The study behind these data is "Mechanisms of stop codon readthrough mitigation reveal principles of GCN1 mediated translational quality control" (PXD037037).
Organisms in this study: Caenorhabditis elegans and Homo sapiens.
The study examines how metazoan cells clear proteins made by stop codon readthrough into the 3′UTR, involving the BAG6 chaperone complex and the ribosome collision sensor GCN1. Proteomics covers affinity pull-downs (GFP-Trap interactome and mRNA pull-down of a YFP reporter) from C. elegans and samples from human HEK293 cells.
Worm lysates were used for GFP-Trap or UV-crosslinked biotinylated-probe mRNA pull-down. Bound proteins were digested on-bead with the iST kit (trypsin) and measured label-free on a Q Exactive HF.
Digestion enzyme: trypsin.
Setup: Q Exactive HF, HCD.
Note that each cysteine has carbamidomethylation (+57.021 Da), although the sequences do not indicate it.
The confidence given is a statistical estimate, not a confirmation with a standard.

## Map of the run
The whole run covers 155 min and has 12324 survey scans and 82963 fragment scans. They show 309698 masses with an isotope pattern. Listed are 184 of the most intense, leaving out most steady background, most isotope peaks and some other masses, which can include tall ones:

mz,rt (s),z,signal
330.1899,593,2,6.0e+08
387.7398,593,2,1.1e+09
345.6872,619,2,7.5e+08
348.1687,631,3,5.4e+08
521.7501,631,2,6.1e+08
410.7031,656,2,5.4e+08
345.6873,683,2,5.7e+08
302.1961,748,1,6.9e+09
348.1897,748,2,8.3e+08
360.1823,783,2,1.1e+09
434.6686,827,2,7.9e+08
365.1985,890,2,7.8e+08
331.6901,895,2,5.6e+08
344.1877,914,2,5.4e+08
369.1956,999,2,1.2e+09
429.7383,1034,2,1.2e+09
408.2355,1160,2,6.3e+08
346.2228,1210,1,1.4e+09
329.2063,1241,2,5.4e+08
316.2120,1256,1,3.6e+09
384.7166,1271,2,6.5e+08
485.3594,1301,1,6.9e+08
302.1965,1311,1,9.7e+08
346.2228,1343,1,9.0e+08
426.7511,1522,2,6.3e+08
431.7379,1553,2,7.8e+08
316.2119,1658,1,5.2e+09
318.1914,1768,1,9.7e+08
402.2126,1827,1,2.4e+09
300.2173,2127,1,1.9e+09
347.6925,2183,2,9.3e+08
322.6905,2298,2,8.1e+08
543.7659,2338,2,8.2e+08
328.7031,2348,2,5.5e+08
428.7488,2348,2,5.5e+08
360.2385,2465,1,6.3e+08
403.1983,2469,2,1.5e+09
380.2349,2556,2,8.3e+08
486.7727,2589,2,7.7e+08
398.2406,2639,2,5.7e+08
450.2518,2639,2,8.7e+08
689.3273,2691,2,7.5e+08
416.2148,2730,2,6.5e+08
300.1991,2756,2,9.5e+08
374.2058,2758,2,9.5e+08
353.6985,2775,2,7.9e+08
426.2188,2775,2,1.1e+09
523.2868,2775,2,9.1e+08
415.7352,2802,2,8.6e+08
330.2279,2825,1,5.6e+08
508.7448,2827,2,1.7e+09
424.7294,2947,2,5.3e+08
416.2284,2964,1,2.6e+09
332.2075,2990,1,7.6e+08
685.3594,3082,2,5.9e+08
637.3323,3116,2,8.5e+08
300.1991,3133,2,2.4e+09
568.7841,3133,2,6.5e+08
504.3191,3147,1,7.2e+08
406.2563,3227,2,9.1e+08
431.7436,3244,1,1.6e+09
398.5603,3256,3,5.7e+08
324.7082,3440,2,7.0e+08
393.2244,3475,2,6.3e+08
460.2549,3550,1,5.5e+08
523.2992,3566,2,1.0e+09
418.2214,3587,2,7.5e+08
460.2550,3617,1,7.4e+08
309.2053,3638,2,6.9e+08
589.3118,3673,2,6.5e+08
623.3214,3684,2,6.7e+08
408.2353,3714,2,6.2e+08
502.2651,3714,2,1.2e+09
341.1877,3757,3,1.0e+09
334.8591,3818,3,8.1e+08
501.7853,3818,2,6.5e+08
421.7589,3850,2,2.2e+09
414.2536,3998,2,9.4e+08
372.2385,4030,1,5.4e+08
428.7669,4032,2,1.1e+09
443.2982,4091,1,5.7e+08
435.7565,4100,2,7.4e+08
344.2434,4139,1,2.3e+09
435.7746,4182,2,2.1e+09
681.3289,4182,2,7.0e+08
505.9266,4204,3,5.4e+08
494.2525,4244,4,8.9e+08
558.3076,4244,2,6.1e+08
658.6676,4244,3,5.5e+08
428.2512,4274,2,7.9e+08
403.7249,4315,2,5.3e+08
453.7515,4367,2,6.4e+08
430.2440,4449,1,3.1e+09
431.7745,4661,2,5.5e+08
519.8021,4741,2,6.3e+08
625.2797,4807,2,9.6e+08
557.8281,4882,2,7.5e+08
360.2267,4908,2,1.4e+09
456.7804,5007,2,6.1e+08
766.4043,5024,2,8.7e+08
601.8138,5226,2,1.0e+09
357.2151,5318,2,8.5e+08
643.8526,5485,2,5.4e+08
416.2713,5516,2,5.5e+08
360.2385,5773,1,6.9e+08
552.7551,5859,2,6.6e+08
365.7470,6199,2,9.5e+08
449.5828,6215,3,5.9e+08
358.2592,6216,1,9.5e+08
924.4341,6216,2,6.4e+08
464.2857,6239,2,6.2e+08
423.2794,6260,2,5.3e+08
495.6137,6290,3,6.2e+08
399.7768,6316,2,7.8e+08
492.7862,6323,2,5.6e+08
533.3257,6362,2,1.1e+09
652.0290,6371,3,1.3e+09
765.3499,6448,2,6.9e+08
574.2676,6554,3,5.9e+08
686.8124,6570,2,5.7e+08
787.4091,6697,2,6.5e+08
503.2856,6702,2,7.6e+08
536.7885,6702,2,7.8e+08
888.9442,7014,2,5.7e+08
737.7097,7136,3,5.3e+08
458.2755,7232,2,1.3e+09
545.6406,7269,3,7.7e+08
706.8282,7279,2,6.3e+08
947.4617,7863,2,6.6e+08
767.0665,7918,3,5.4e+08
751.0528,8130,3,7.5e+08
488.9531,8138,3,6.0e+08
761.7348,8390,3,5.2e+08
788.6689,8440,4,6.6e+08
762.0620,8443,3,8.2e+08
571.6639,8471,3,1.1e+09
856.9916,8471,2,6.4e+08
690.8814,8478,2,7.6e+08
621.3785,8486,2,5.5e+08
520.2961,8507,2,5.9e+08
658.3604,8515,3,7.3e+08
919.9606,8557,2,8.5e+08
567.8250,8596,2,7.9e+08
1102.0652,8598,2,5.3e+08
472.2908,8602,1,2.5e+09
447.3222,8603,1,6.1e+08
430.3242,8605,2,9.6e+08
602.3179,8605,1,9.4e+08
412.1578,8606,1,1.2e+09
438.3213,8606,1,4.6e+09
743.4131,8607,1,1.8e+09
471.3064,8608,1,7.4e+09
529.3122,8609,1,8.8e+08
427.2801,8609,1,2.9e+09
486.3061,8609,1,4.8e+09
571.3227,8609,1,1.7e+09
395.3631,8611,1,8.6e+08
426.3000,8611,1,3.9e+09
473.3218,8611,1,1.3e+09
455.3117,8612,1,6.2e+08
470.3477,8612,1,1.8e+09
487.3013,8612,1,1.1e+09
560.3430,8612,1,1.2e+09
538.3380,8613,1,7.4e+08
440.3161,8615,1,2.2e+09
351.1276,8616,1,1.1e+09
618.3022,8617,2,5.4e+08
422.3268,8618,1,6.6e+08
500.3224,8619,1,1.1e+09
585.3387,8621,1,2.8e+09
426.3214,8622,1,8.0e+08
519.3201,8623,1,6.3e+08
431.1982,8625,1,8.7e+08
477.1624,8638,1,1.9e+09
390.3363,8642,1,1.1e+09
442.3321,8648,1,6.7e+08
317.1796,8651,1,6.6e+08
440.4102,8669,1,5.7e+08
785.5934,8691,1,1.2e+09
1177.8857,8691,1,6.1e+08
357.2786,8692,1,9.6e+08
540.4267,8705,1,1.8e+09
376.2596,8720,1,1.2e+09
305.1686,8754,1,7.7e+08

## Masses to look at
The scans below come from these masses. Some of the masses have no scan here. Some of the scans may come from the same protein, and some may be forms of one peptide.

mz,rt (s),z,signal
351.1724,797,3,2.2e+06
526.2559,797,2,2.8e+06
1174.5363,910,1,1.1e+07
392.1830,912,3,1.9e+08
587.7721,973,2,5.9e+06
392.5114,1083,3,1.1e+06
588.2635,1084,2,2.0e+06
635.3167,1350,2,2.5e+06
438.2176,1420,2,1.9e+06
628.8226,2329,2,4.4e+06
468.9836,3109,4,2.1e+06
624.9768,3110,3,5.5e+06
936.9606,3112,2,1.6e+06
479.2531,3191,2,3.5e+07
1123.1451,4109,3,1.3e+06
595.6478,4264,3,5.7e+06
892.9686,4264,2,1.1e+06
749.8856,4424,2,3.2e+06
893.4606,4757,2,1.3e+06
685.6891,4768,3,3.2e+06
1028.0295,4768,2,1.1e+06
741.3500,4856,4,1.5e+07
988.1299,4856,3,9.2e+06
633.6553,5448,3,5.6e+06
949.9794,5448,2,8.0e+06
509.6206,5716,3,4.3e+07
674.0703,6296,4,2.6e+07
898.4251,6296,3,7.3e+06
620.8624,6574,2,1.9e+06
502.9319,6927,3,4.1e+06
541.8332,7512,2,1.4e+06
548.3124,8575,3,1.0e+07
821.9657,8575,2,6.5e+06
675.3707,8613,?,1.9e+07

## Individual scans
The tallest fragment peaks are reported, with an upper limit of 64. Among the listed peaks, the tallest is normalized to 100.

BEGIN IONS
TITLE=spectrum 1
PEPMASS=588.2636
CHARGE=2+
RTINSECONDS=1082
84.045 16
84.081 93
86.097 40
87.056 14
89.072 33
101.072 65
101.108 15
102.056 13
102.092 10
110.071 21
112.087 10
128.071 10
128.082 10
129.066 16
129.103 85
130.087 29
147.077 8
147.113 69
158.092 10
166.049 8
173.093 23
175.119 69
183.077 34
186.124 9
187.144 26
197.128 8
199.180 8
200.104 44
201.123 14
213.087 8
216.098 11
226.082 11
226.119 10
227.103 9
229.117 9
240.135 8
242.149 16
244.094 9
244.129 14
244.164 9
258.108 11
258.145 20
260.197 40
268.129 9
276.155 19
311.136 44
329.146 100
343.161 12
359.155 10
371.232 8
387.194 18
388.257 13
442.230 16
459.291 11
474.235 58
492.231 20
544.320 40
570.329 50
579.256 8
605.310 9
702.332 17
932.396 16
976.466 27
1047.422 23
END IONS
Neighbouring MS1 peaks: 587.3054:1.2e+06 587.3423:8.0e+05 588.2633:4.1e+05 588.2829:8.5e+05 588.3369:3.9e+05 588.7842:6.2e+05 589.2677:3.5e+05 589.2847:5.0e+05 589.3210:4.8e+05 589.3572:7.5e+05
Ranking:
1) KDDDLN[Deamidated]SPDR [very high]
Fragment ions: 84.081 is K-NH3 immonium | 175.119 is y1 | 474.235 is y4 | 86.097 is L/I immonium | 1047.422 is y9 | 387.194 is y3 | 702.332 is y6 | 932.396 is y8 | 101.108 is a1 | 244.129 is b2 | 343.161 is y6-NH3++ | 359.155 is b3 | 226.119 is b2-H2O | 158.092 is y1-NH3 | 112.087 is R-NH3 immonium | 227.103 is b2-NH3 | 579.256 is precursor-H2O++

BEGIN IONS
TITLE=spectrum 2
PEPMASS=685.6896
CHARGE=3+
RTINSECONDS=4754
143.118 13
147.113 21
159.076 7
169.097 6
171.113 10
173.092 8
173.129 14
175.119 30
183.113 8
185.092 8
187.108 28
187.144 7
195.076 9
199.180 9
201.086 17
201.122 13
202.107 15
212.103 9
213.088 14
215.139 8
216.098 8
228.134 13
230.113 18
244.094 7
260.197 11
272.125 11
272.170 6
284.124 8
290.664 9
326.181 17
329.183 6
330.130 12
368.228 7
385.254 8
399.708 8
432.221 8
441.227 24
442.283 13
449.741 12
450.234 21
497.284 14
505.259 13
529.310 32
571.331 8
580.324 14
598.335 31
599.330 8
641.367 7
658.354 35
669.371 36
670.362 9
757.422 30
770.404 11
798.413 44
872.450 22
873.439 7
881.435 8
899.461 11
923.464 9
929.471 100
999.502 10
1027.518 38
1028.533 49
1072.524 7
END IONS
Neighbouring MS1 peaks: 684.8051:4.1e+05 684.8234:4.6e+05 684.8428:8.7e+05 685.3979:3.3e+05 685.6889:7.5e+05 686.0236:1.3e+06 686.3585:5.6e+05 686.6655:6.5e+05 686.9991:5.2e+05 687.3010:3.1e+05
Ranking:
1) RTPAATAETQVGDVESGPLR [very high]
Fragment ions: 929.471 is y9 | 1028.533 is y10 | 798.413 is b8 | 1027.518 is b10 | 669.371 is b7 | 658.354 is y6 | 529.310 is y5 | 598.335 is b6 | 175.119 is y1 | 757.422 is y7 | 441.227 is b9-H2O++ | 872.450 is y8 | 450.234 is b9++ | 230.113 is int. TQ | 326.181 is b7-H2O++ | 201.086 is int. AE | 497.284 is b5 | 580.324 is b6-H2O | 442.283 is y4 | 505.259 is b10-H2O++ | 228.134 is int. QV | 899.461 is b9 | 272.125 is int. VGD | 212.103 is int. TQ-H2O | 290.664 is b6-H2O++ | 385.254 is y3 | 173.092 is int. AT | 399.708 is b8++ | 368.228 is y3-NH3 | 169.097 is int. PA | 329.183 is int. TQV

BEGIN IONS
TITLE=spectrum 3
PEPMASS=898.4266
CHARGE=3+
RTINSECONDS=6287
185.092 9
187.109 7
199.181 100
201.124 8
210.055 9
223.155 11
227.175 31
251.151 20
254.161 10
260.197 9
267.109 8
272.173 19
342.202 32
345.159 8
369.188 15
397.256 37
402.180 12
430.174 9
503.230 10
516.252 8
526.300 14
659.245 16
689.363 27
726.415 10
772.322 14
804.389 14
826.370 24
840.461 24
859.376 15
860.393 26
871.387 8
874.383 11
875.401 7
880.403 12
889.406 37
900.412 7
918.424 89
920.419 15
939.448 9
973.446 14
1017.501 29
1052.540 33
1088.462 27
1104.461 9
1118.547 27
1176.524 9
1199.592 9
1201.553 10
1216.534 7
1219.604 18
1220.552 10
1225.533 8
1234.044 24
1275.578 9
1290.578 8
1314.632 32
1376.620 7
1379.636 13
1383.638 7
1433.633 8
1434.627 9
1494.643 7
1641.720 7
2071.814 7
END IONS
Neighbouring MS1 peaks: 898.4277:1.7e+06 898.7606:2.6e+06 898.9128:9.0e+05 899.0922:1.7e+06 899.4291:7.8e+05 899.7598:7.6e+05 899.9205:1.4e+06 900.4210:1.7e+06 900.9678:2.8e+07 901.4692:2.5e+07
Ranking:
1) IIDVERNPDFDCTTVNDYEHIK [very high]
Fragment ions: 199.181 is a2 | 918.424 is y7 | 397.256 is y3 | 1052.540 is b9 | 342.202 is b3 | 1314.632 is b11 | 227.175 is b2 | 1017.501 is y8 | 1118.547 is y9 | 689.363 is y5 | 840.461 is b7 | 1234.044 is y20++ | 251.151 is int. HI | 1219.604 is y10 | 804.389 is y6 | 526.300 is y4 | 1379.636 is y11 | 223.155 is int. HI-CO | 726.415 is b6 | 260.197 is y2 | 1199.592 is b10 | 1176.524 is y19++ | 430.174 is int. YEH | 1290.578 is y21++ | 201.124 is int. TV | 1225.533 is y20-NH3++ | 267.109 is int. EH | 1494.643 is y12 | 1641.720 is y13 | 900.412 is y7-H2O

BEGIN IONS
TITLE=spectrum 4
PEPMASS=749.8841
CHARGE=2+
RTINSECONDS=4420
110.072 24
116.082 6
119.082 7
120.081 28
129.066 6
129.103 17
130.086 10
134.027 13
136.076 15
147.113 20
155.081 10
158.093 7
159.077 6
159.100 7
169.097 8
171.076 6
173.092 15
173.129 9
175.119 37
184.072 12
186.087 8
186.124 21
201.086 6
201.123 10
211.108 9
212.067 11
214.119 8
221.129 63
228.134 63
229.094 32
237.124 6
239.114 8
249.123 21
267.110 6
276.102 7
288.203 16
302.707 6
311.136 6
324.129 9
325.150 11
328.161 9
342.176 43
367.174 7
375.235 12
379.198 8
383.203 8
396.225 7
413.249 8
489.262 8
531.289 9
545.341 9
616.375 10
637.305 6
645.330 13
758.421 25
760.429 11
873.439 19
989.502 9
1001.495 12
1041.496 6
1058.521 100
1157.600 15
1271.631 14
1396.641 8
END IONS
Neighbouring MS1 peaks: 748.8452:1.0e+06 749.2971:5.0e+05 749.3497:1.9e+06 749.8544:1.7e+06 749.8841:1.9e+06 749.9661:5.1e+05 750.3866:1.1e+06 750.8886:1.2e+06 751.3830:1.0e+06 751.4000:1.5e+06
Ranking:
1) INNVGQDINNRLE [very high]
Fragment ions: 1058.521 is y9 | 228.134 is b2 | 342.176 is b3 | 758.421 is y6 | 873.439 is y7 | 1157.600 is y10 | 1271.631 is y11 | 645.330 is y5 | 1001.495 is y8 | 325.150 is b3-NH3 | 531.289 is y4 | 328.161 is int. NNV | 211.108 is b2-NH3 | 1041.496 is y9-NH3

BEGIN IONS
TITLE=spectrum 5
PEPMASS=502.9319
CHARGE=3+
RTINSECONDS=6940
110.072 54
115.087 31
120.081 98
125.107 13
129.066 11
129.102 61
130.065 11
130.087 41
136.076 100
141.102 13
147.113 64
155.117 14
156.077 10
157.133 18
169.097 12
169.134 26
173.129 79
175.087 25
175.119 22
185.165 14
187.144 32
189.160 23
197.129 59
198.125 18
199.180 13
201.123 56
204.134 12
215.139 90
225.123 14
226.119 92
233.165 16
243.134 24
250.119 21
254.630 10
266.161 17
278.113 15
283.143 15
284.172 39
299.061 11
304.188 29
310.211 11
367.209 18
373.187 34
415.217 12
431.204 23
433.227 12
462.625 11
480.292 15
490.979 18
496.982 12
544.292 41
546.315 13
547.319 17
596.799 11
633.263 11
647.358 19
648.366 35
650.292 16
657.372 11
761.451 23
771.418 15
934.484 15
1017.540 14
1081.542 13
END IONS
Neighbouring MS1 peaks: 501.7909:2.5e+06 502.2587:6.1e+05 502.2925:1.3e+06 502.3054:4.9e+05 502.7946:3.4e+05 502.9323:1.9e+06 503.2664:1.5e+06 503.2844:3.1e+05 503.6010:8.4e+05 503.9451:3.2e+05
Ranking:
1) LSPQFYNILM[Oxidation]HK [very high]
Fragment ions: 136.076 is Y immonium | 120.081 is F immonium | 173.129 is a2 | 147.113 is y1 | 129.102 is y1-H2O | 201.123 is b2 | 110.072 is H immonium | 130.087 is y1-NH3 | 544.292 is y4 | 284.172 is y2 | 373.187 is int. PQF | 431.204 is y3 | 367.209 is y3-CH4SO | 266.161 is y2-H2O | 650.292 is int. PQFYN | 934.484 is y7 | 480.292 is y4-CH4SO | 771.418 is y6 | 1081.542 is y8 | 657.372 is y5 | 596.799 is y9-NH3++

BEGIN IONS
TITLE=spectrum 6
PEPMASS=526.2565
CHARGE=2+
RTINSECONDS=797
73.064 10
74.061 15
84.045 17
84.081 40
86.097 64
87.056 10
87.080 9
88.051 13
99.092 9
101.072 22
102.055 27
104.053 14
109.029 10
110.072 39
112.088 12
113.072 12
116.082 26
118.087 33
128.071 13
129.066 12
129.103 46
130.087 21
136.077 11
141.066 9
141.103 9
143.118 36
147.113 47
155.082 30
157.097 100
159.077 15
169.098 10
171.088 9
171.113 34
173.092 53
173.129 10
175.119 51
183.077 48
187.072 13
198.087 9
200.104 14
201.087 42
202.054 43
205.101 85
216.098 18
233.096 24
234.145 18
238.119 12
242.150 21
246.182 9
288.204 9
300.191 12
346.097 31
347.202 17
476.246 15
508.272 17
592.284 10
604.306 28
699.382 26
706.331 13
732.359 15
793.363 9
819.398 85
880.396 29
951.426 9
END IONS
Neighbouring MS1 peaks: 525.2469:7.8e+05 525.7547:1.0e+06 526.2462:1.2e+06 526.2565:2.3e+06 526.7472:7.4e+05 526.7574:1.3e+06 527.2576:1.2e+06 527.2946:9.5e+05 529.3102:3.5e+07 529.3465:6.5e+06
Ranking:
1) VASSNSQAMR selected as M+1 [high]
Fragment ions: 175.119 is y1 | 143.118 is a2 | 171.113 is b2 | 880.396 is y8 | 101.072 is Q immonium | 84.045 is Q-NH3 immonium | 104.053 is M immonium | 706.331 is y6 | 112.088 is R-NH3 immonium | 592.284 is y5 | 87.056 is N immonium | 951.426 is y9 | 793.363 is y7

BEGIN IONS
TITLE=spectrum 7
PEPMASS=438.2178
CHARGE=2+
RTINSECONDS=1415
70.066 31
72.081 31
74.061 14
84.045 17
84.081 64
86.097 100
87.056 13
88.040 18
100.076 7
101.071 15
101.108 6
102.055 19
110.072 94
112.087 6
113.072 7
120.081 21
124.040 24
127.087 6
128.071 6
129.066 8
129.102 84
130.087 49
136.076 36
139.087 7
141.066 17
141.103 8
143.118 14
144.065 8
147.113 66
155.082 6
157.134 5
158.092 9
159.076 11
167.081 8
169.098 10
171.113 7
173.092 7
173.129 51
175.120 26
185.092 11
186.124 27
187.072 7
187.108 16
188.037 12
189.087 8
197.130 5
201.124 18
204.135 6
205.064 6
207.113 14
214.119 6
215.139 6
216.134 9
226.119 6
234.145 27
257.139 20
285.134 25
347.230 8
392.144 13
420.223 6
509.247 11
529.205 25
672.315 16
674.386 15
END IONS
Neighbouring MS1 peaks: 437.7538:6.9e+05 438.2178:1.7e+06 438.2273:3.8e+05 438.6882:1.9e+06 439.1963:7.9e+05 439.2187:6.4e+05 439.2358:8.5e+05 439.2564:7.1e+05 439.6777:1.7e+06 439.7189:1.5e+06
Ranking:
1) HFEDISK [high]
Fragment ions: 86.097 is L/I immonium | 110.072 is H immonium | 129.102 is y1-H2O | 147.113 is y1 | 84.081 is K-NH3 immonium | 130.087 is y1-NH3 | 234.145 is y2 | 529.205 is b4 | 285.134 is b2 | 120.081 is F immonium | 257.139 is a2 | 102.055 is E immonium | 88.040 is D immonium | 84.045 is E-H2O immonium | 392.144 is int. FED | 216.134 is y2-H2O | 347.230 is y3 | 101.108 is K immonium

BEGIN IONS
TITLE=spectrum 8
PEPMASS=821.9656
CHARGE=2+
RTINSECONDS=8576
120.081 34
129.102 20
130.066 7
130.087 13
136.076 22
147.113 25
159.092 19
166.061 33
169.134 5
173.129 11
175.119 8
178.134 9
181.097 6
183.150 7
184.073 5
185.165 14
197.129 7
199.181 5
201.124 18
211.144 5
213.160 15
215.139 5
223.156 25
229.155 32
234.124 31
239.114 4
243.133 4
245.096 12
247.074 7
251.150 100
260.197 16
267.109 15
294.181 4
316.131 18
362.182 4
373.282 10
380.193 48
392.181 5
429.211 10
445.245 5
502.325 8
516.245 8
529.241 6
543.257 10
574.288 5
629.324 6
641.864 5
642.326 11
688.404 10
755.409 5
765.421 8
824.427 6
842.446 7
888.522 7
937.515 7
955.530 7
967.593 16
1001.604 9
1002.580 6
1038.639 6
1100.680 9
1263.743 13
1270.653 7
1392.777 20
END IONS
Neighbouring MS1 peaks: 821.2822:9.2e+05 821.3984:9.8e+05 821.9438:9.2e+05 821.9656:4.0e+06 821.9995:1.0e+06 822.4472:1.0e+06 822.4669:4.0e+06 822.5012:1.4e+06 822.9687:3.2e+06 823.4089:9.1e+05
Ranking:
1) LHEYVLSLWEILK [very high]
Fragment ions: 251.150 is b2 | 380.193 is b3 | 147.113 is y1 | 223.156 is a2 | 136.076 is Y immonium | 129.102 is y1-H2O | 1392.777 is y11 | 159.092 is W immonium | 201.124 is int. LS | 316.131 is int. WE | 260.197 is y2 | 213.160 is int. VL | 267.109 is int. HE | 185.165 is int. VL-CO | 1263.743 is y10 | 130.087 is y1-NH3 | 173.129 is int. LS-CO | 642.326 is b5 | 373.282 is y3 | 543.257 is b4 | 688.404 is y5 | 1100.680 is y9 | 1001.604 is y8 | 502.325 is y4 | 765.421 is y12++ | 516.245 is int. SLWE | 1270.653 is b10 | 888.522 is y7 | 937.515 is b8-H2O | 955.530 is b8 | 842.446 is b7 | 824.427 is b7-H2O | 529.241 is int. HEYV | 392.181 is int. EYV | 755.409 is b6 | 215.139 is int. EI-CO | 243.133 is int. EI | 239.114 is int. HE-CO | 362.182 is b3-H2O

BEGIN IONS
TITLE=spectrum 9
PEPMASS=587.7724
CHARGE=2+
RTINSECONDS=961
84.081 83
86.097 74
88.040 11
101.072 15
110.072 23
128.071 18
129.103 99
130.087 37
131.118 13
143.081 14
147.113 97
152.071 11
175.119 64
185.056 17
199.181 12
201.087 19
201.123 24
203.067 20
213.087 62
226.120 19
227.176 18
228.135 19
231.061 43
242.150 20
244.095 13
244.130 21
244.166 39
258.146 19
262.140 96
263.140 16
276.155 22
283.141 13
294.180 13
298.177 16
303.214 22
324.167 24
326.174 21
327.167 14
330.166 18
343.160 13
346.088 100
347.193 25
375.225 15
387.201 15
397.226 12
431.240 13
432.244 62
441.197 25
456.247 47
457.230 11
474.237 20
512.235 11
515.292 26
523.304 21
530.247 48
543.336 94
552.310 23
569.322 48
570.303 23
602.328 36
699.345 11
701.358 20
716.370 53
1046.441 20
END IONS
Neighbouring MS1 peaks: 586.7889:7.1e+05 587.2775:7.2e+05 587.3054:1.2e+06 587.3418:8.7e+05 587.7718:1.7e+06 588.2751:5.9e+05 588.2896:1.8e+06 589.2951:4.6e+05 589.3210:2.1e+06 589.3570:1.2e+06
Ranking: unassigned

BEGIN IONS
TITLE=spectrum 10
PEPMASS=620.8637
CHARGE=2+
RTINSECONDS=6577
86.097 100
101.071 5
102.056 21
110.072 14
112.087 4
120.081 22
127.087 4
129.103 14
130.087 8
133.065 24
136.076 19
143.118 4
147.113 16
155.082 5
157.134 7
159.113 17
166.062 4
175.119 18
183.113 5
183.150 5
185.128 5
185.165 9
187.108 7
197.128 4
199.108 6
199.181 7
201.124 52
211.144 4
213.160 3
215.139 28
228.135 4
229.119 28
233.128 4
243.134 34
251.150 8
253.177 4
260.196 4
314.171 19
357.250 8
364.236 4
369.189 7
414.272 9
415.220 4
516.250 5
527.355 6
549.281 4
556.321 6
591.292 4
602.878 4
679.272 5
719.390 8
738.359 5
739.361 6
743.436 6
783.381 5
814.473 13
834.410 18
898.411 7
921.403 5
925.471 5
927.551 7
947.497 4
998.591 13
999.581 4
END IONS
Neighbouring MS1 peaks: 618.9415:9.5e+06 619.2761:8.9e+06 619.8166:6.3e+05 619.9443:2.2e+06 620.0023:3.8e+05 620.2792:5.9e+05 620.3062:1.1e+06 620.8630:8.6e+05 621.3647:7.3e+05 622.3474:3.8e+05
Ranking:
1) IEAIASELGPIK [very high]
Fragment ions: 86.097 is L/I immonium | 243.134 is b2 | 215.139 is a2 | 102.056 is E immonium | 314.171 is b3 | 147.113 is y1 | 129.103 is y1-H2O | 814.473 is y8 | 998.591 is y10 | 414.272 is y4 | 130.087 is y1-NH3 | 357.250 is y3 | 927.551 is y9 | 743.436 is y7 | 527.355 is y5 | 260.196 is y2

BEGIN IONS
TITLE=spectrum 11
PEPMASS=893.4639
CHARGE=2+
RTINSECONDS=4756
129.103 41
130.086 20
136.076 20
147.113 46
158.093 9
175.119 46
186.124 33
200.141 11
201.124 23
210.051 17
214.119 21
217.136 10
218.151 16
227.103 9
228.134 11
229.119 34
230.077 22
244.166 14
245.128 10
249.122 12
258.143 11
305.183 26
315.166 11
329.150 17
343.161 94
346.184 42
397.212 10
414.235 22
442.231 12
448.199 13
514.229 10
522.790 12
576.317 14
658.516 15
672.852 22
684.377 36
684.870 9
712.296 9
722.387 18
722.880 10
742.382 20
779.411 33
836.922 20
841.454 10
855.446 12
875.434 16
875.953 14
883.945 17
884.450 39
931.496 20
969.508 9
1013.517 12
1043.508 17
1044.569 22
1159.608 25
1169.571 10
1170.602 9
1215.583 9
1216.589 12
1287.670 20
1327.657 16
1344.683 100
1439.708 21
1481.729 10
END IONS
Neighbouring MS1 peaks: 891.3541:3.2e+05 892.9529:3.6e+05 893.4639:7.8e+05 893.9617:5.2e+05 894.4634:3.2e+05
Ranking:
1) IN[Deamidated]NVGQDINNRLESAK [high]
2) INN[Deamidated]VGQDINNRLESAK [very low]
These differ only in where the modification sits.
Fragment ions for the leading candidate: 1344.683 is y12 | 343.161 is b3 | 147.113 is y1 | 129.103 is y1-H2O | 884.450 is precursor-H2O++ | 229.119 is b2 | 779.411 is y14++ | 186.124 is int. NV-CO | 305.183 is y3 | 1159.608 is y10 | 201.124 is a2 | 230.077 is int. N[Deamidated]N | 1044.569 is y9 | 672.852 is y12++ | 414.235 is a4 | 214.119 is int. NV | 931.496 is y8 | 1287.670 is y11 | 130.086 is y1-NH3 | 836.922 is y15++ | 722.387 is y13++ | 218.151 is y2 | 1327.657 is y12-NH3 | 442.231 is b4 | 522.790 is y9++ | 315.166 is a3 | 228.134 is int. IN | 200.141 is y2-H2O | 1481.729 is b13

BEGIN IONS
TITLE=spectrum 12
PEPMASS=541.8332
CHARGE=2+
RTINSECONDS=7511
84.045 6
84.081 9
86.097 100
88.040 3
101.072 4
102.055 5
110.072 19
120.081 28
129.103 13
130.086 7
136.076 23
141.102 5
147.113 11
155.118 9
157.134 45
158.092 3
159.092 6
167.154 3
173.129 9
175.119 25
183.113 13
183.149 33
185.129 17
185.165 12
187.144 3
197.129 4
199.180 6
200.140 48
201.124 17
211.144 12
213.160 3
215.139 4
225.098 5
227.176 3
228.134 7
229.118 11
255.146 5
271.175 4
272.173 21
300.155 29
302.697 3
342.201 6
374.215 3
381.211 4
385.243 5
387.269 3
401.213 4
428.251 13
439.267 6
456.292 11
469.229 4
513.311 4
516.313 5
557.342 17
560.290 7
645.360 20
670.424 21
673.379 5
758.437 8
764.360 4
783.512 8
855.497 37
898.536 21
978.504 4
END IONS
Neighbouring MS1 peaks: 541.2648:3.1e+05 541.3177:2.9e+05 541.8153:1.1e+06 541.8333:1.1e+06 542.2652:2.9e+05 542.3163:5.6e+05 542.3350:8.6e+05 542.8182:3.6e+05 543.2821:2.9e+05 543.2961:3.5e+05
Ranking:
1) AIDILTPALR [very high]
Fragment ions: 86.097 is L/I immonium | 157.134 is a2 | 300.155 is b3 | 175.119 is y1 | 898.536 is y8 | 670.424 is y6 | 185.129 is b2 | 557.342 is y5 | 456.292 is y4 | 783.512 is y7 | 439.267 is y4-NH3 | 342.201 is int. IDI | 271.175 is y2-NH3 | 158.092 is y1-NH3 | 88.040 is D immonium

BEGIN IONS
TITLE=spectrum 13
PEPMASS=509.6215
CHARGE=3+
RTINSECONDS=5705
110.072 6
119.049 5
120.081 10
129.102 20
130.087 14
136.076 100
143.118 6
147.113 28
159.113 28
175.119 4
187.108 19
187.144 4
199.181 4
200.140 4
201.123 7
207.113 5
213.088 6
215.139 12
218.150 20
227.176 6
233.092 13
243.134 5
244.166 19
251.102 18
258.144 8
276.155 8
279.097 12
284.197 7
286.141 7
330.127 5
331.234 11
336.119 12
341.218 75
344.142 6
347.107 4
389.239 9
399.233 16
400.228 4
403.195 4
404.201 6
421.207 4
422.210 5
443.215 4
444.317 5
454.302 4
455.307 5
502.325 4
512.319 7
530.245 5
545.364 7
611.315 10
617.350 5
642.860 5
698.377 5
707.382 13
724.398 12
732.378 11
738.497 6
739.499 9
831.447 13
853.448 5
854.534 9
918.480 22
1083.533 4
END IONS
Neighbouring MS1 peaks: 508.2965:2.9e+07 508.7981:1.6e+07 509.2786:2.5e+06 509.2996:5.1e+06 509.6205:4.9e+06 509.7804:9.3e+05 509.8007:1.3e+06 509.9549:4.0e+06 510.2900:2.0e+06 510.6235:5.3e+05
Ranking:
1) IERLPDEETLLAK [very high]
Fragment ions: 147.113 is y1 | 918.480 is y8 | 218.150 is y2 | 129.102 is y1-H2O | 399.233 is b3 | 130.087 is y1-NH3 | 707.382 is y12++ | 215.139 is a2 | 724.398 is b6 | 331.234 is y3 | 545.364 is y5 | 201.123 is y2-NH3 | 512.319 is b4 | 698.377 is y12-H2O++ | 444.317 is y4 | 642.860 is y11++ | 243.134 is b2 | 853.448 is b7 | 1083.533 is b9 | 200.140 is y2-H2O
Another precursor seems to contribute: VSVDDLIEK (2+), giving 187.108 is b2 | 276.155 is y2 | 389.239 is y3 | 502.325 is y4 | 617.350 is y5 | 732.378 is y6 | 831.447 is y7

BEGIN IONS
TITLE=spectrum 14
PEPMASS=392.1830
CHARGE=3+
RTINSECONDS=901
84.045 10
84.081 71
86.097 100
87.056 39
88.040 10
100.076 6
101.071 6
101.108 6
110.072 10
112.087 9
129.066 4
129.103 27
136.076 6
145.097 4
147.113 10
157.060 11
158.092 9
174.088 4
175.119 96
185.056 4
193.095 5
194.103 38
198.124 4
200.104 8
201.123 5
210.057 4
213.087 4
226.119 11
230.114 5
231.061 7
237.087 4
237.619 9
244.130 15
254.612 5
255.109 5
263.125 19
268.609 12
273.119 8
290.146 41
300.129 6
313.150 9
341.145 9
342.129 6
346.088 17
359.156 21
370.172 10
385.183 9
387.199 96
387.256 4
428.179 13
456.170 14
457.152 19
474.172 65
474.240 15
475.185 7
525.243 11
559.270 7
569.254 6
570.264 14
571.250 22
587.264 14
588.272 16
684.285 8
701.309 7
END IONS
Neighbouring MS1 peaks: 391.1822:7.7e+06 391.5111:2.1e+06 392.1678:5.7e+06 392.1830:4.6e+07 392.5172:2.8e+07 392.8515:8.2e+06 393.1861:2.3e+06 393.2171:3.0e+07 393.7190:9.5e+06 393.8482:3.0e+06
Compared with scan 1, the neutral mass is about 0.99 Da lighter. The peaks in common include scan 1's b2, b3, y1 and y3.
Ranking:
1) KDDDLNSPDR [very high]
Fragment ions: 86.097 is L/I immonium | 175.119 is y1 | 387.199 is y3 | 84.081 is K-NH3 immonium | 290.146 is y2 | 87.056 is N immonium | 194.103 is y3++ | 571.250 is y5-NH3 | 359.156 is b3 | 457.152 is b4-NH3 | 346.088 is int. DDD | 588.272 is y5 | 244.130 is b2 | 587.264 is b5 | 570.264 is y5-H2O | 456.170 is b4-H2O | 226.119 is b2-H2O | 88.040 is D immonium | 370.172 is y3-NH3 | 112.087 is R-NH3 immonium | 341.145 is b3-H2O | 237.619 is y4++ | 158.092 is y1-NH3 | 273.119 is y2-NH3 | 684.285 is b6-NH3 | 559.270 is a5 | 231.061 is int. DD | 701.309 is b6 | 101.108 is a1 | 342.129 is b3-NH3 | 569.254 is b5-H2O | 213.087 is int. PD

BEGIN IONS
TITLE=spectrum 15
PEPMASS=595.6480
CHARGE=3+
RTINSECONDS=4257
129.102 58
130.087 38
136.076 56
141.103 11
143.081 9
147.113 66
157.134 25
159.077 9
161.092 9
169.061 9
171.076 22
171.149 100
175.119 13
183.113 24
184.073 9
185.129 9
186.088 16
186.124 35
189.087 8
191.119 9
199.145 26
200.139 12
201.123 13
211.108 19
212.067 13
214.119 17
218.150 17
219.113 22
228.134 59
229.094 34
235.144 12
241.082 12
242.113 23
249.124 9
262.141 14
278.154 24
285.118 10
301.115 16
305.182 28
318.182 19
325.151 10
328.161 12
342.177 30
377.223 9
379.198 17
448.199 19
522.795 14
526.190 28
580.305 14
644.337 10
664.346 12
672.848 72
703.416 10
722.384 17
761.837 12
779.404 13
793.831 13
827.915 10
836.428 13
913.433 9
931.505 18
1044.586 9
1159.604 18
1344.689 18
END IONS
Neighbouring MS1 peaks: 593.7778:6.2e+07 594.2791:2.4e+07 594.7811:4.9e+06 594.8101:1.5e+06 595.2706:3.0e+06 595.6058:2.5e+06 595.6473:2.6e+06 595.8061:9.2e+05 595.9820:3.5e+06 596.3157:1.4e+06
Compared with scan 11, this peptide measures about 0.99 Da lighter. Recurring here: scan 11's y8, y9, y9++, y10, y12, y12++, y13++ and y14++. Shifted by that mass, divided by the ion's charge: scan 11's b2 to 228.134, b3 to 342.177, y15++ to 836.428.
Ranking:
1) INNVGQDINNRLESAK [very high]
Fragment ions: 672.848 is y12++ | 147.113 is y1 | 228.134 is b2 | 129.102 is y1-H2O | 130.087 is y1-NH3 | 186.124 is int. NV-CO | 229.094 is int. NN | 342.177 is b3 | 305.182 is y3 | 211.108 is b2-NH3 | 1344.689 is y12 | 1159.604 is y10 | 931.505 is y8 | 214.119 is int. NV | 722.384 is y13++ | 218.150 is y2 | 301.115 is int. GQD | 186.088 is int. GQ | 522.795 is y9++ | 580.305 is y10++ | 201.123 is y2-NH3 | 779.404 is y14++ | 836.428 is y15++ | 200.139 is a2 | 328.161 is int. NNV | 703.416 is y6 | 644.337 is y11++ | 827.915 is y15-NH3++ | 325.151 is b3-NH3 | 159.077 is int. SA | 1044.586 is y9

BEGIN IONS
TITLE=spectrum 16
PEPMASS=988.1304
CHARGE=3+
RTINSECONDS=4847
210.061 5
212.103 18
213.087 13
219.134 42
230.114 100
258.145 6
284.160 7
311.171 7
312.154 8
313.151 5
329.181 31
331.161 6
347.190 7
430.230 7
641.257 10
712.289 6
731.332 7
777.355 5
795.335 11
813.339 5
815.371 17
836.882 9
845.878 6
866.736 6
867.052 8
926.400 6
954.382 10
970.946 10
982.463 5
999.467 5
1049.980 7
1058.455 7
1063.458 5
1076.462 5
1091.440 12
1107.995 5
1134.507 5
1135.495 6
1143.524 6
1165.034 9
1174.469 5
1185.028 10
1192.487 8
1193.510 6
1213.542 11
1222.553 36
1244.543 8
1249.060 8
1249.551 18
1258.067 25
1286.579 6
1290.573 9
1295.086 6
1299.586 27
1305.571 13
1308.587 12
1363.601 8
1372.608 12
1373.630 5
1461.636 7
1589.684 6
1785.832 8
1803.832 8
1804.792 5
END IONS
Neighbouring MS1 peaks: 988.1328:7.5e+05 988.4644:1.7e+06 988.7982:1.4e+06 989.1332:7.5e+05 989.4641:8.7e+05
Ranking:
1) TQVEDEDHHTIGVQTIHGTTEDATQTV [very high]
Fragment ions: 230.114 is b2 | 219.134 is y2 | 1222.553 is b22++ | 329.181 is b3 | 1299.586 is b24-H2O++ | 1258.067 is b23++ | 212.103 is b2-H2O | 1249.551 is b23-NH3++ | 213.087 is b2-NH3 | 1305.571 is b11 | 1308.587 is b24++ | 1372.608 is b25++ | 1091.440 is b9 | 1213.542 is b22-H2O++ | 970.946 is b17++ | 954.382 is b8 | 836.882 is b15-H2O++ | 1165.034 is b21++ | 1192.487 is b10 | 1249.060 is b23-H2O++ | 312.154 is b3-NH3 | 1363.601 is b25-H2O++ | 1785.832 is b16-H2O | 1244.543 is y23-NH3++ | 1803.832 is b16 | 311.171 is b3-H2O | 1461.636 is b13 | 430.230 is y4-H2O | 347.190 is y3 | 731.332 is b13++ | 1049.980 is b19++ | 331.161 is int. TQT | 845.878 is b15++ | 982.463 is precursor-NH3+++ | 1174.469 is b10-H2O | 1373.630 is y13 | 313.151 is int. TQT-H2O | 999.467 is b18++

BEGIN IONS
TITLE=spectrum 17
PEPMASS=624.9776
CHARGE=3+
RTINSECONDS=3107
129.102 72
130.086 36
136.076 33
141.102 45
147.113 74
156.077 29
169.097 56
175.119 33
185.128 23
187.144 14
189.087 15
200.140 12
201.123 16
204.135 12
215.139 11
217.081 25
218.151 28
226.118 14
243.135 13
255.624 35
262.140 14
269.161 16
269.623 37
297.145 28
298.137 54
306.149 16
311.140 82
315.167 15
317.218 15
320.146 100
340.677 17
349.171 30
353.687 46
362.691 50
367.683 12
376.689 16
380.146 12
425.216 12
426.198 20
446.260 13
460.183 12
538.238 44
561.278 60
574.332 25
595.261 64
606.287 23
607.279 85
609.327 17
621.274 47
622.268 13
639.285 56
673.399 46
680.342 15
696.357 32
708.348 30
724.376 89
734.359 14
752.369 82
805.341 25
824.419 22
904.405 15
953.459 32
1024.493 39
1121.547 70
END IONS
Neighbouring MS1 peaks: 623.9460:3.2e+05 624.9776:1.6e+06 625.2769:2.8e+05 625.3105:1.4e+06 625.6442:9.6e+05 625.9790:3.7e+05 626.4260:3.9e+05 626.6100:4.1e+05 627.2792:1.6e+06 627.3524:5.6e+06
Ranking:
1) DREHTIPAEQSYEVAK [very high]
Fragment ions: 320.146 is b5++ | 724.376 is a6 | 311.140 is b5-H2O++ | 752.369 is b6 | 147.113 is y1 | 129.102 is y1-H2O | 1121.547 is y10 | 561.278 is y10++ | 169.097 is int. PA | 639.285 is b5 | 621.274 is b5-H2O | 141.102 is int. PA-CO | 538.238 is b4 | 1024.493 is y9 | 269.623 is b4++ | 130.086 is y1-NH3 | 136.076 is Y immonium | 953.459 is y8 | 696.357 is y6 | 218.151 is y2 | 824.419 is y7 | 426.198 is int. PAEQ | 609.327 is y5 | 201.123 is y2-NH3 | 376.689 is b6++ | 317.218 is y3 | 187.144 is int. TI-CO | 734.359 is b6-H2O | 446.260 is y4 | 425.216 is b7++ | 380.146 is int. SYE | 200.140 is y2-H2O | 367.683 is b6-H2O++ | 215.139 is int. TI

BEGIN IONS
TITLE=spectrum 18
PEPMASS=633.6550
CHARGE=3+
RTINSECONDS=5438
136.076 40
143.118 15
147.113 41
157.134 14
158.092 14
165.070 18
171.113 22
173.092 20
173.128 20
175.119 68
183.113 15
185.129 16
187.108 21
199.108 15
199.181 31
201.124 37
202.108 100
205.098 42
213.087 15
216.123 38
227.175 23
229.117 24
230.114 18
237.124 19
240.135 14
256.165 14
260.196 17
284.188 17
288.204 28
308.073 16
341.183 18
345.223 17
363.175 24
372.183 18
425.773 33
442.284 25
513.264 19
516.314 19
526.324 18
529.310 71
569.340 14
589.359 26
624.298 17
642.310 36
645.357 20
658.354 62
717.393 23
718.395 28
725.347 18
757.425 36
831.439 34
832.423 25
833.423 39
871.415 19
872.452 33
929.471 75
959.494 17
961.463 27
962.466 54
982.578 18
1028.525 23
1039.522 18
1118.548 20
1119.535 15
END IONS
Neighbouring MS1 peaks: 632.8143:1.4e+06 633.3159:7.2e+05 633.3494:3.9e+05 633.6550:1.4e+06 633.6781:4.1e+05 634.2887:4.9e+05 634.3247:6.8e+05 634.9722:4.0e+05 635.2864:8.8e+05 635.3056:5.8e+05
Against scan 2, the neutral mass is about 156.10 Da lighter. The peaks in common include scan 2's y1, y5, y6, y7, y8 and y9. Moved by the same mass: scan 2's b5 to 341.183 (b4 here), b7 to 513.264 (b6 here), b8 to 642.310 (b7 here), b10 to 871.415 (b9 here).
Ranking:
1) TPAATAETQVGDVESGPLR [very high]
Fragment ions: 929.471 is y9 | 529.310 is y5 | 175.119 is y1 | 658.354 is y6 | 642.310 is b7 | 757.425 is y7 | 872.452 is y8 | 288.204 is y2 | 171.113 is a2 | 513.264 is b6 | 871.415 is b9 | 725.347 is b8-H2O | 341.183 is b4 | 624.298 is b7-H2O | 199.108 is b2 | 158.092 is y1-NH3 | 240.135 is int. PAA

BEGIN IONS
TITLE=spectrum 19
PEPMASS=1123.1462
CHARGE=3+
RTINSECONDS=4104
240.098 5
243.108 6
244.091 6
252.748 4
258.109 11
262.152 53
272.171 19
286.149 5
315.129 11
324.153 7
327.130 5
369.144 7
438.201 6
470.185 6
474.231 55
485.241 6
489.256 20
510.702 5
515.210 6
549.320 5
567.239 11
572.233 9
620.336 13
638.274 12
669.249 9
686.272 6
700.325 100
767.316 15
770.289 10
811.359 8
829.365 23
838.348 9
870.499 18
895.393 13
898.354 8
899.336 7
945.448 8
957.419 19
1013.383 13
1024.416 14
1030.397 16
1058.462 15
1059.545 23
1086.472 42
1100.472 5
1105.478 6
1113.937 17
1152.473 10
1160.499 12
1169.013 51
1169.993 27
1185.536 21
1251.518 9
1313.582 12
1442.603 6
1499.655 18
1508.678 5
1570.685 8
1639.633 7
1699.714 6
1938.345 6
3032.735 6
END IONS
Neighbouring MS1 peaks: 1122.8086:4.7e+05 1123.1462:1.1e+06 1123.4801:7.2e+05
Ranking:
1) GGQEAENTENPPENEAEAGEQVEQEPEPDSR selected as M+1 [very high]
Fragment ions: 700.325 is y6 | 474.231 is y4 | 262.152 is y2 | 1169.013 is y21++ | 1086.472 is y9 | 829.365 is y7 | 1185.536 is y10 | 957.419 is y8 | 1499.655 is y13 | 1030.397 is b10 | 1013.383 is b10-NH3 | 638.274 is int. PPENEA | 1160.499 is y21-NH3++ | 1313.582 is y11 | 258.109 is int. QE | 315.129 is int. GQE | 567.239 is int. PPENE | 770.289 is b8-NH3 | 572.233 is b6 | 669.249 is b7-NH3 | 898.354 is b9-H2O | 1570.685 is y14 | 811.359 is y7-H2O | 324.153 is int. PPE | 899.336 is b9-NH3 | 244.091 is int. EN | 1699.714 is y15 | 686.272 is b7 | 243.108 is b3 | 470.185 is int. PENE | 240.098 is int. QE-H2O

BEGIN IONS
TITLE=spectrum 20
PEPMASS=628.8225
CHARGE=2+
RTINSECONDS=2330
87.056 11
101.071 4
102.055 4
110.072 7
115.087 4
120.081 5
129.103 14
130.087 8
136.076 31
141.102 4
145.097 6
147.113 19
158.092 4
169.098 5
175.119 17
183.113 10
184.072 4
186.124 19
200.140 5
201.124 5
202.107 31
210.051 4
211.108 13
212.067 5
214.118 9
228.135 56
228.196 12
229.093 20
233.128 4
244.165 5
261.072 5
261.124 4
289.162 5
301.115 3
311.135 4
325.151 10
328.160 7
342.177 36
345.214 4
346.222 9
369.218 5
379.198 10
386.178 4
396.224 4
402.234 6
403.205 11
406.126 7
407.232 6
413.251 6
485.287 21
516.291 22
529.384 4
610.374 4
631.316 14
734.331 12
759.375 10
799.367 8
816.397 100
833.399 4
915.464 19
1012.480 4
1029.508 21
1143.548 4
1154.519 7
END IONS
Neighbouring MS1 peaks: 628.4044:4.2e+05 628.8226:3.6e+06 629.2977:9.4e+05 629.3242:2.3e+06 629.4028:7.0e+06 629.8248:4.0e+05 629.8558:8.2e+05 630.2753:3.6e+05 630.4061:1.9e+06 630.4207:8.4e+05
Compared with scan 4, this peptide measures about 242.12 Da lighter. Recurring here: that scan's b2 and b3. Shifted by that mass: that scan's y4 to 289.162 (y2 here), y5 to 403.205 (y3 here), y6 to 516.291 (y4 here), y7 to 631.316 (y5 here), y8 to 759.375 (y6 here).
Ranking:
1) INNVGQDINNR [very high]
Fragment ions: 816.397 is y7 | 228.135 is b2 | 342.177 is b3 | 516.291 is y4 | 1029.508 is y9 | 229.093 is int. NN | 915.464 is y8 | 186.124 is int. NV-CO | 175.119 is y1 | 631.316 is y5 | 211.108 is b2-NH3 | 403.205 is y3 | 87.056 is N immonium | 759.375 is y6 | 325.151 is b3-NH3 | 214.118 is int. NV | 799.367 is y7-NH3 | 328.160 is int. NNV | 289.162 is y2 | 200.140 is a2 | 386.178 is y3-NH3 | 101.071 is Q immonium | 1012.480 is y9-NH3 | 158.092 is y1-NH3 | 1143.548 is y10 | 301.115 is int. GQD

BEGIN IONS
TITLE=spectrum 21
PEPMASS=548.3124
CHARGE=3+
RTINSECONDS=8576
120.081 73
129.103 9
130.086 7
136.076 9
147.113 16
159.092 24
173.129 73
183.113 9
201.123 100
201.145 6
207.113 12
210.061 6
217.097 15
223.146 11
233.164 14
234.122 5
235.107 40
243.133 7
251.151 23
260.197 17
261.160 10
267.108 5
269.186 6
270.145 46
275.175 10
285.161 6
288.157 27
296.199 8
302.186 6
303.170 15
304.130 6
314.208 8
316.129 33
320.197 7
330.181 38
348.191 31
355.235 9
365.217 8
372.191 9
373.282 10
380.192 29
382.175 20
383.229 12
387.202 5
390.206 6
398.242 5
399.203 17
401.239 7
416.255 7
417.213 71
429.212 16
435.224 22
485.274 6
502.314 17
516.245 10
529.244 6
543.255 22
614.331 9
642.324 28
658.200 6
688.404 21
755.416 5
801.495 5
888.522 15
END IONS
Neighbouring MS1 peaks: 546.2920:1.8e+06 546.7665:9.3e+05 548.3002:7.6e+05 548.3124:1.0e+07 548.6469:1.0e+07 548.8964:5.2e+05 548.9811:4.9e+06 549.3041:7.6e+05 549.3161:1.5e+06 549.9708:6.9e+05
Same neutral mass as scan 8, at another charge and at about the same time. Shared peaks include that scan's b4, b5, b6, y1, y2, y3, y5 and y7.
Ranking:
1) LHEYVLSLWEILK [very high]
Fragment ions: 380.192 is b3 | 642.324 is b5 | 159.092 is W immonium | 251.151 is b2 | 543.255 is b4 | 688.404 is y5 | 260.197 is y2 | 147.113 is y1 | 429.212 is int. LWE | 888.522 is y7 | 373.282 is y3 | 516.245 is int. SLWE | 136.076 is Y immonium | 614.331 is a5 | 129.103 is y1-H2O | 314.208 is int. LSL | 296.199 is int. LSL-H2O | 130.086 is y1-NH3 | 529.244 is int. HEYV | 755.416 is b6 | 387.202 is int. SLW | 801.495 is y6

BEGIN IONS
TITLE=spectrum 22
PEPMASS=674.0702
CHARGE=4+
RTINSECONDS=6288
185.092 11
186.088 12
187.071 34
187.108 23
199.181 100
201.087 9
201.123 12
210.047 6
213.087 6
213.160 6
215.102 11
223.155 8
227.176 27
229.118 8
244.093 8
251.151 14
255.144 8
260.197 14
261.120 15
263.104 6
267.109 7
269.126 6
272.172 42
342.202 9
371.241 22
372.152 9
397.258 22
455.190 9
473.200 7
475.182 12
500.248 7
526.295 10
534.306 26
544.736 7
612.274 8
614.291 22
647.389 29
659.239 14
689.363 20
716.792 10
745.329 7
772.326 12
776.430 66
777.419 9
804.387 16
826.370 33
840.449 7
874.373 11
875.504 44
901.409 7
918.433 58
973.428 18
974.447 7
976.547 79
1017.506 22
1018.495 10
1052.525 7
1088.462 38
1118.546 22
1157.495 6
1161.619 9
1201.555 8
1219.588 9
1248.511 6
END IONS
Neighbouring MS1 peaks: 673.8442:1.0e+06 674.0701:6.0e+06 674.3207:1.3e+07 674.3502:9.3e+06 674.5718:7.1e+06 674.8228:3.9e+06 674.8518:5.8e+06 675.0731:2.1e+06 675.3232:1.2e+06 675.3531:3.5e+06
The same neutral mass as scan 3, at another charge and at about the same time. The peaks in common include scan 3's y3, y4, y5, y6, y7, y8, y9 and y10.
Ranking:
1) IIDVERNPDFDCTTVNDYEHIK [very high]
Fragment ions: 199.181 is a2 | 918.433 is y7 | 227.176 is b2 | 397.258 is y3 | 1017.506 is y8 | 1118.546 is y9 | 689.363 is y5 | 804.387 is y6 | 260.197 is y2 | 475.182 is int. PDFD | 526.295 is y4 | 1219.588 is y10 | 342.202 is b3 | 255.144 is y4-NH3++ | 901.409 is y7-NH3 | 1052.525 is b9 | 500.248 is y8-H2O++ | 840.449 is b7

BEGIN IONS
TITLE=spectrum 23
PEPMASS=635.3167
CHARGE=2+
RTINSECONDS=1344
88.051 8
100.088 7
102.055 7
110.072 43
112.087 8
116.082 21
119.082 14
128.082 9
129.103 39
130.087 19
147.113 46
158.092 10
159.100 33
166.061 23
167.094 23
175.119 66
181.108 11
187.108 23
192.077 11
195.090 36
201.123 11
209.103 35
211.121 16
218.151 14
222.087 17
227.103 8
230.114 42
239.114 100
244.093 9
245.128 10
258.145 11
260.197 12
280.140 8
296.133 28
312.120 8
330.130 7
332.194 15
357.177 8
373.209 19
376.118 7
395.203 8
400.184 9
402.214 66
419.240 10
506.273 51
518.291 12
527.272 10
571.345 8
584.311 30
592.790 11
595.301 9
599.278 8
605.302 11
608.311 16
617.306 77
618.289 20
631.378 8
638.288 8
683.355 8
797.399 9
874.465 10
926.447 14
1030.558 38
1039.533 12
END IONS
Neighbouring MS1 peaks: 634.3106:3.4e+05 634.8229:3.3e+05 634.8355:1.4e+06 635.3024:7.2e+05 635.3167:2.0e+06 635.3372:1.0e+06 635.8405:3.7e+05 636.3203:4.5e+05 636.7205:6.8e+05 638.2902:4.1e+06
Ranking:
1) TQIENGVASGHR selected as M+1 [moderate]
2) TQ[Deamidated]IENGVASGHR [very low]
Deamidation and a 13C precursor both add about 1 Da.
Fragment ions for the leading candidate: 175.119 is y1 | 110.072 is H immonium | 230.114 is b2 | 926.447 is y9 | 1039.533 is y10 | 158.092 is y1-NH3 | 527.272 is y5 | 797.399 is y8 | 683.355 is y7 | 112.087 is R-NH3 immonium | 102.055 is E immonium

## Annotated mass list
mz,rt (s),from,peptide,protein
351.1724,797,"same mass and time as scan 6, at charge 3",VASSNSQAMR selected as M+1,arx-1
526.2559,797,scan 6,VASSNSQAMR selected as M+1,arx-1
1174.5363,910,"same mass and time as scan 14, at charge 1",KDDDLNSPDR,perm-2
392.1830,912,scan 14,KDDDLNSPDR,perm-2
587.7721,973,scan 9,no label,-
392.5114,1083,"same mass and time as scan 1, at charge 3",KDDDLN[Deamidated]SPDR,perm-2
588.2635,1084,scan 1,KDDDLN[Deamidated]SPDR,perm-2
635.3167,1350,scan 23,TQIENGVASGHR selected as M+1 (uncertain),nath-10
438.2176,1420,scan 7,HFEDISK,nath-10
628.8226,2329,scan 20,INNVGQDINNR,Slit-like 3 protein (G5EDV7)
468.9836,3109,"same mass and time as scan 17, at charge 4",DREHTIPAEQSYEVAK,arx-1
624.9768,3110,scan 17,DREHTIPAEQSYEVAK,arx-1
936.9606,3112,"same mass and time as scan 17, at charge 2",DREHTIPAEQSYEVAK,arx-1
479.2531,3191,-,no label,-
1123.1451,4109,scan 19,GGQEAENTENPPENEAEAGEQVEQEPEPDSR selected as M+1,fld-1
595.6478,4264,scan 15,INNVGQDINNRLESAK,Slit-like 3 protein (G5EDV7)
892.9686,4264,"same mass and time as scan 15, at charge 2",INNVGQDINNRLESAK,Slit-like 3 protein (G5EDV7)
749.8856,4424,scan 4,INNVGQDINNRLE,Slit-like 3 protein (G5EDV7)
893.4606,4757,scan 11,IN[Deamidated]NVGQDINNRLESAK (site uncertain),Slit-like 3 protein (G5EDV7)
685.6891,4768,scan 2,RTPAATAETQVGDVESGPLR,fld-1
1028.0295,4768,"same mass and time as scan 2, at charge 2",RTPAATAETQVGDVESGPLR,fld-1
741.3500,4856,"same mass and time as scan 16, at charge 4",TQVEDEDHHTIGVQTIHGTTEDATQTV,fld-1
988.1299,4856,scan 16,TQVEDEDHHTIGVQTIHGTTEDATQTV,fld-1
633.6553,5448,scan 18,TPAATAETQVGDVESGPLR,fld-1
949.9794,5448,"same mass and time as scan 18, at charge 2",TPAATAETQVGDVESGPLR,fld-1
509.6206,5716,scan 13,IERLPDEETLLAK,Slit-like 3 protein (G5EDV7)
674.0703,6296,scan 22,IIDVERNPDFDCTTVNDYEHIK,Slit-like 3 protein (G5EDV7)
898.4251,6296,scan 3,IIDVERNPDFDCTTVNDYEHIK,Slit-like 3 protein (G5EDV7)
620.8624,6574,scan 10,IEAIASELGPIK,ZK643.5
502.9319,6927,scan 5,LSPQFYNILM[Oxidation]HK,EF-hand domain-containing protein (Q95Y96)
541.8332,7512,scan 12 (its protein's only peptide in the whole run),AIDILTPALR,trr-1 (rests on one peptide)
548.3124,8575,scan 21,LHEYVLSLWEILK,Slit-like 3 protein (G5EDV7)
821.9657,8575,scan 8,LHEYVLSLWEILK,Slit-like 3 protein (G5EDV7)
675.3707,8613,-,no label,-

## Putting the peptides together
- Scans 2, 16, 18 and 19: 4 peptides of TLC domain-containing protein fld-1 (fld-1, G5EF48). These scans cover residues 64-94 and 304-350 of its 350 residues.
- Scans 3, 4, 8, 11, 13, 15, 20, 21 and 22: 6 peptides of Slit-like 3 protein (CELE_Y53H1B.2, G5EDV7). These scans cover residues 65-77, 83-104, 142-154 and 180-195 of its 222 residues.
- Scans 6 and 17: 2 peptides of Actin-related protein 3 (arx-1, Q9N4I0). These scans cover residues 42-51 and 217-232 of its 425 residues.
- Scans 7 and 23: 2 peptides of RNA cytidine acetyltransferase (nath-10, O01757). These scans cover residues 11-22 and 882-888 of its 1043 residues.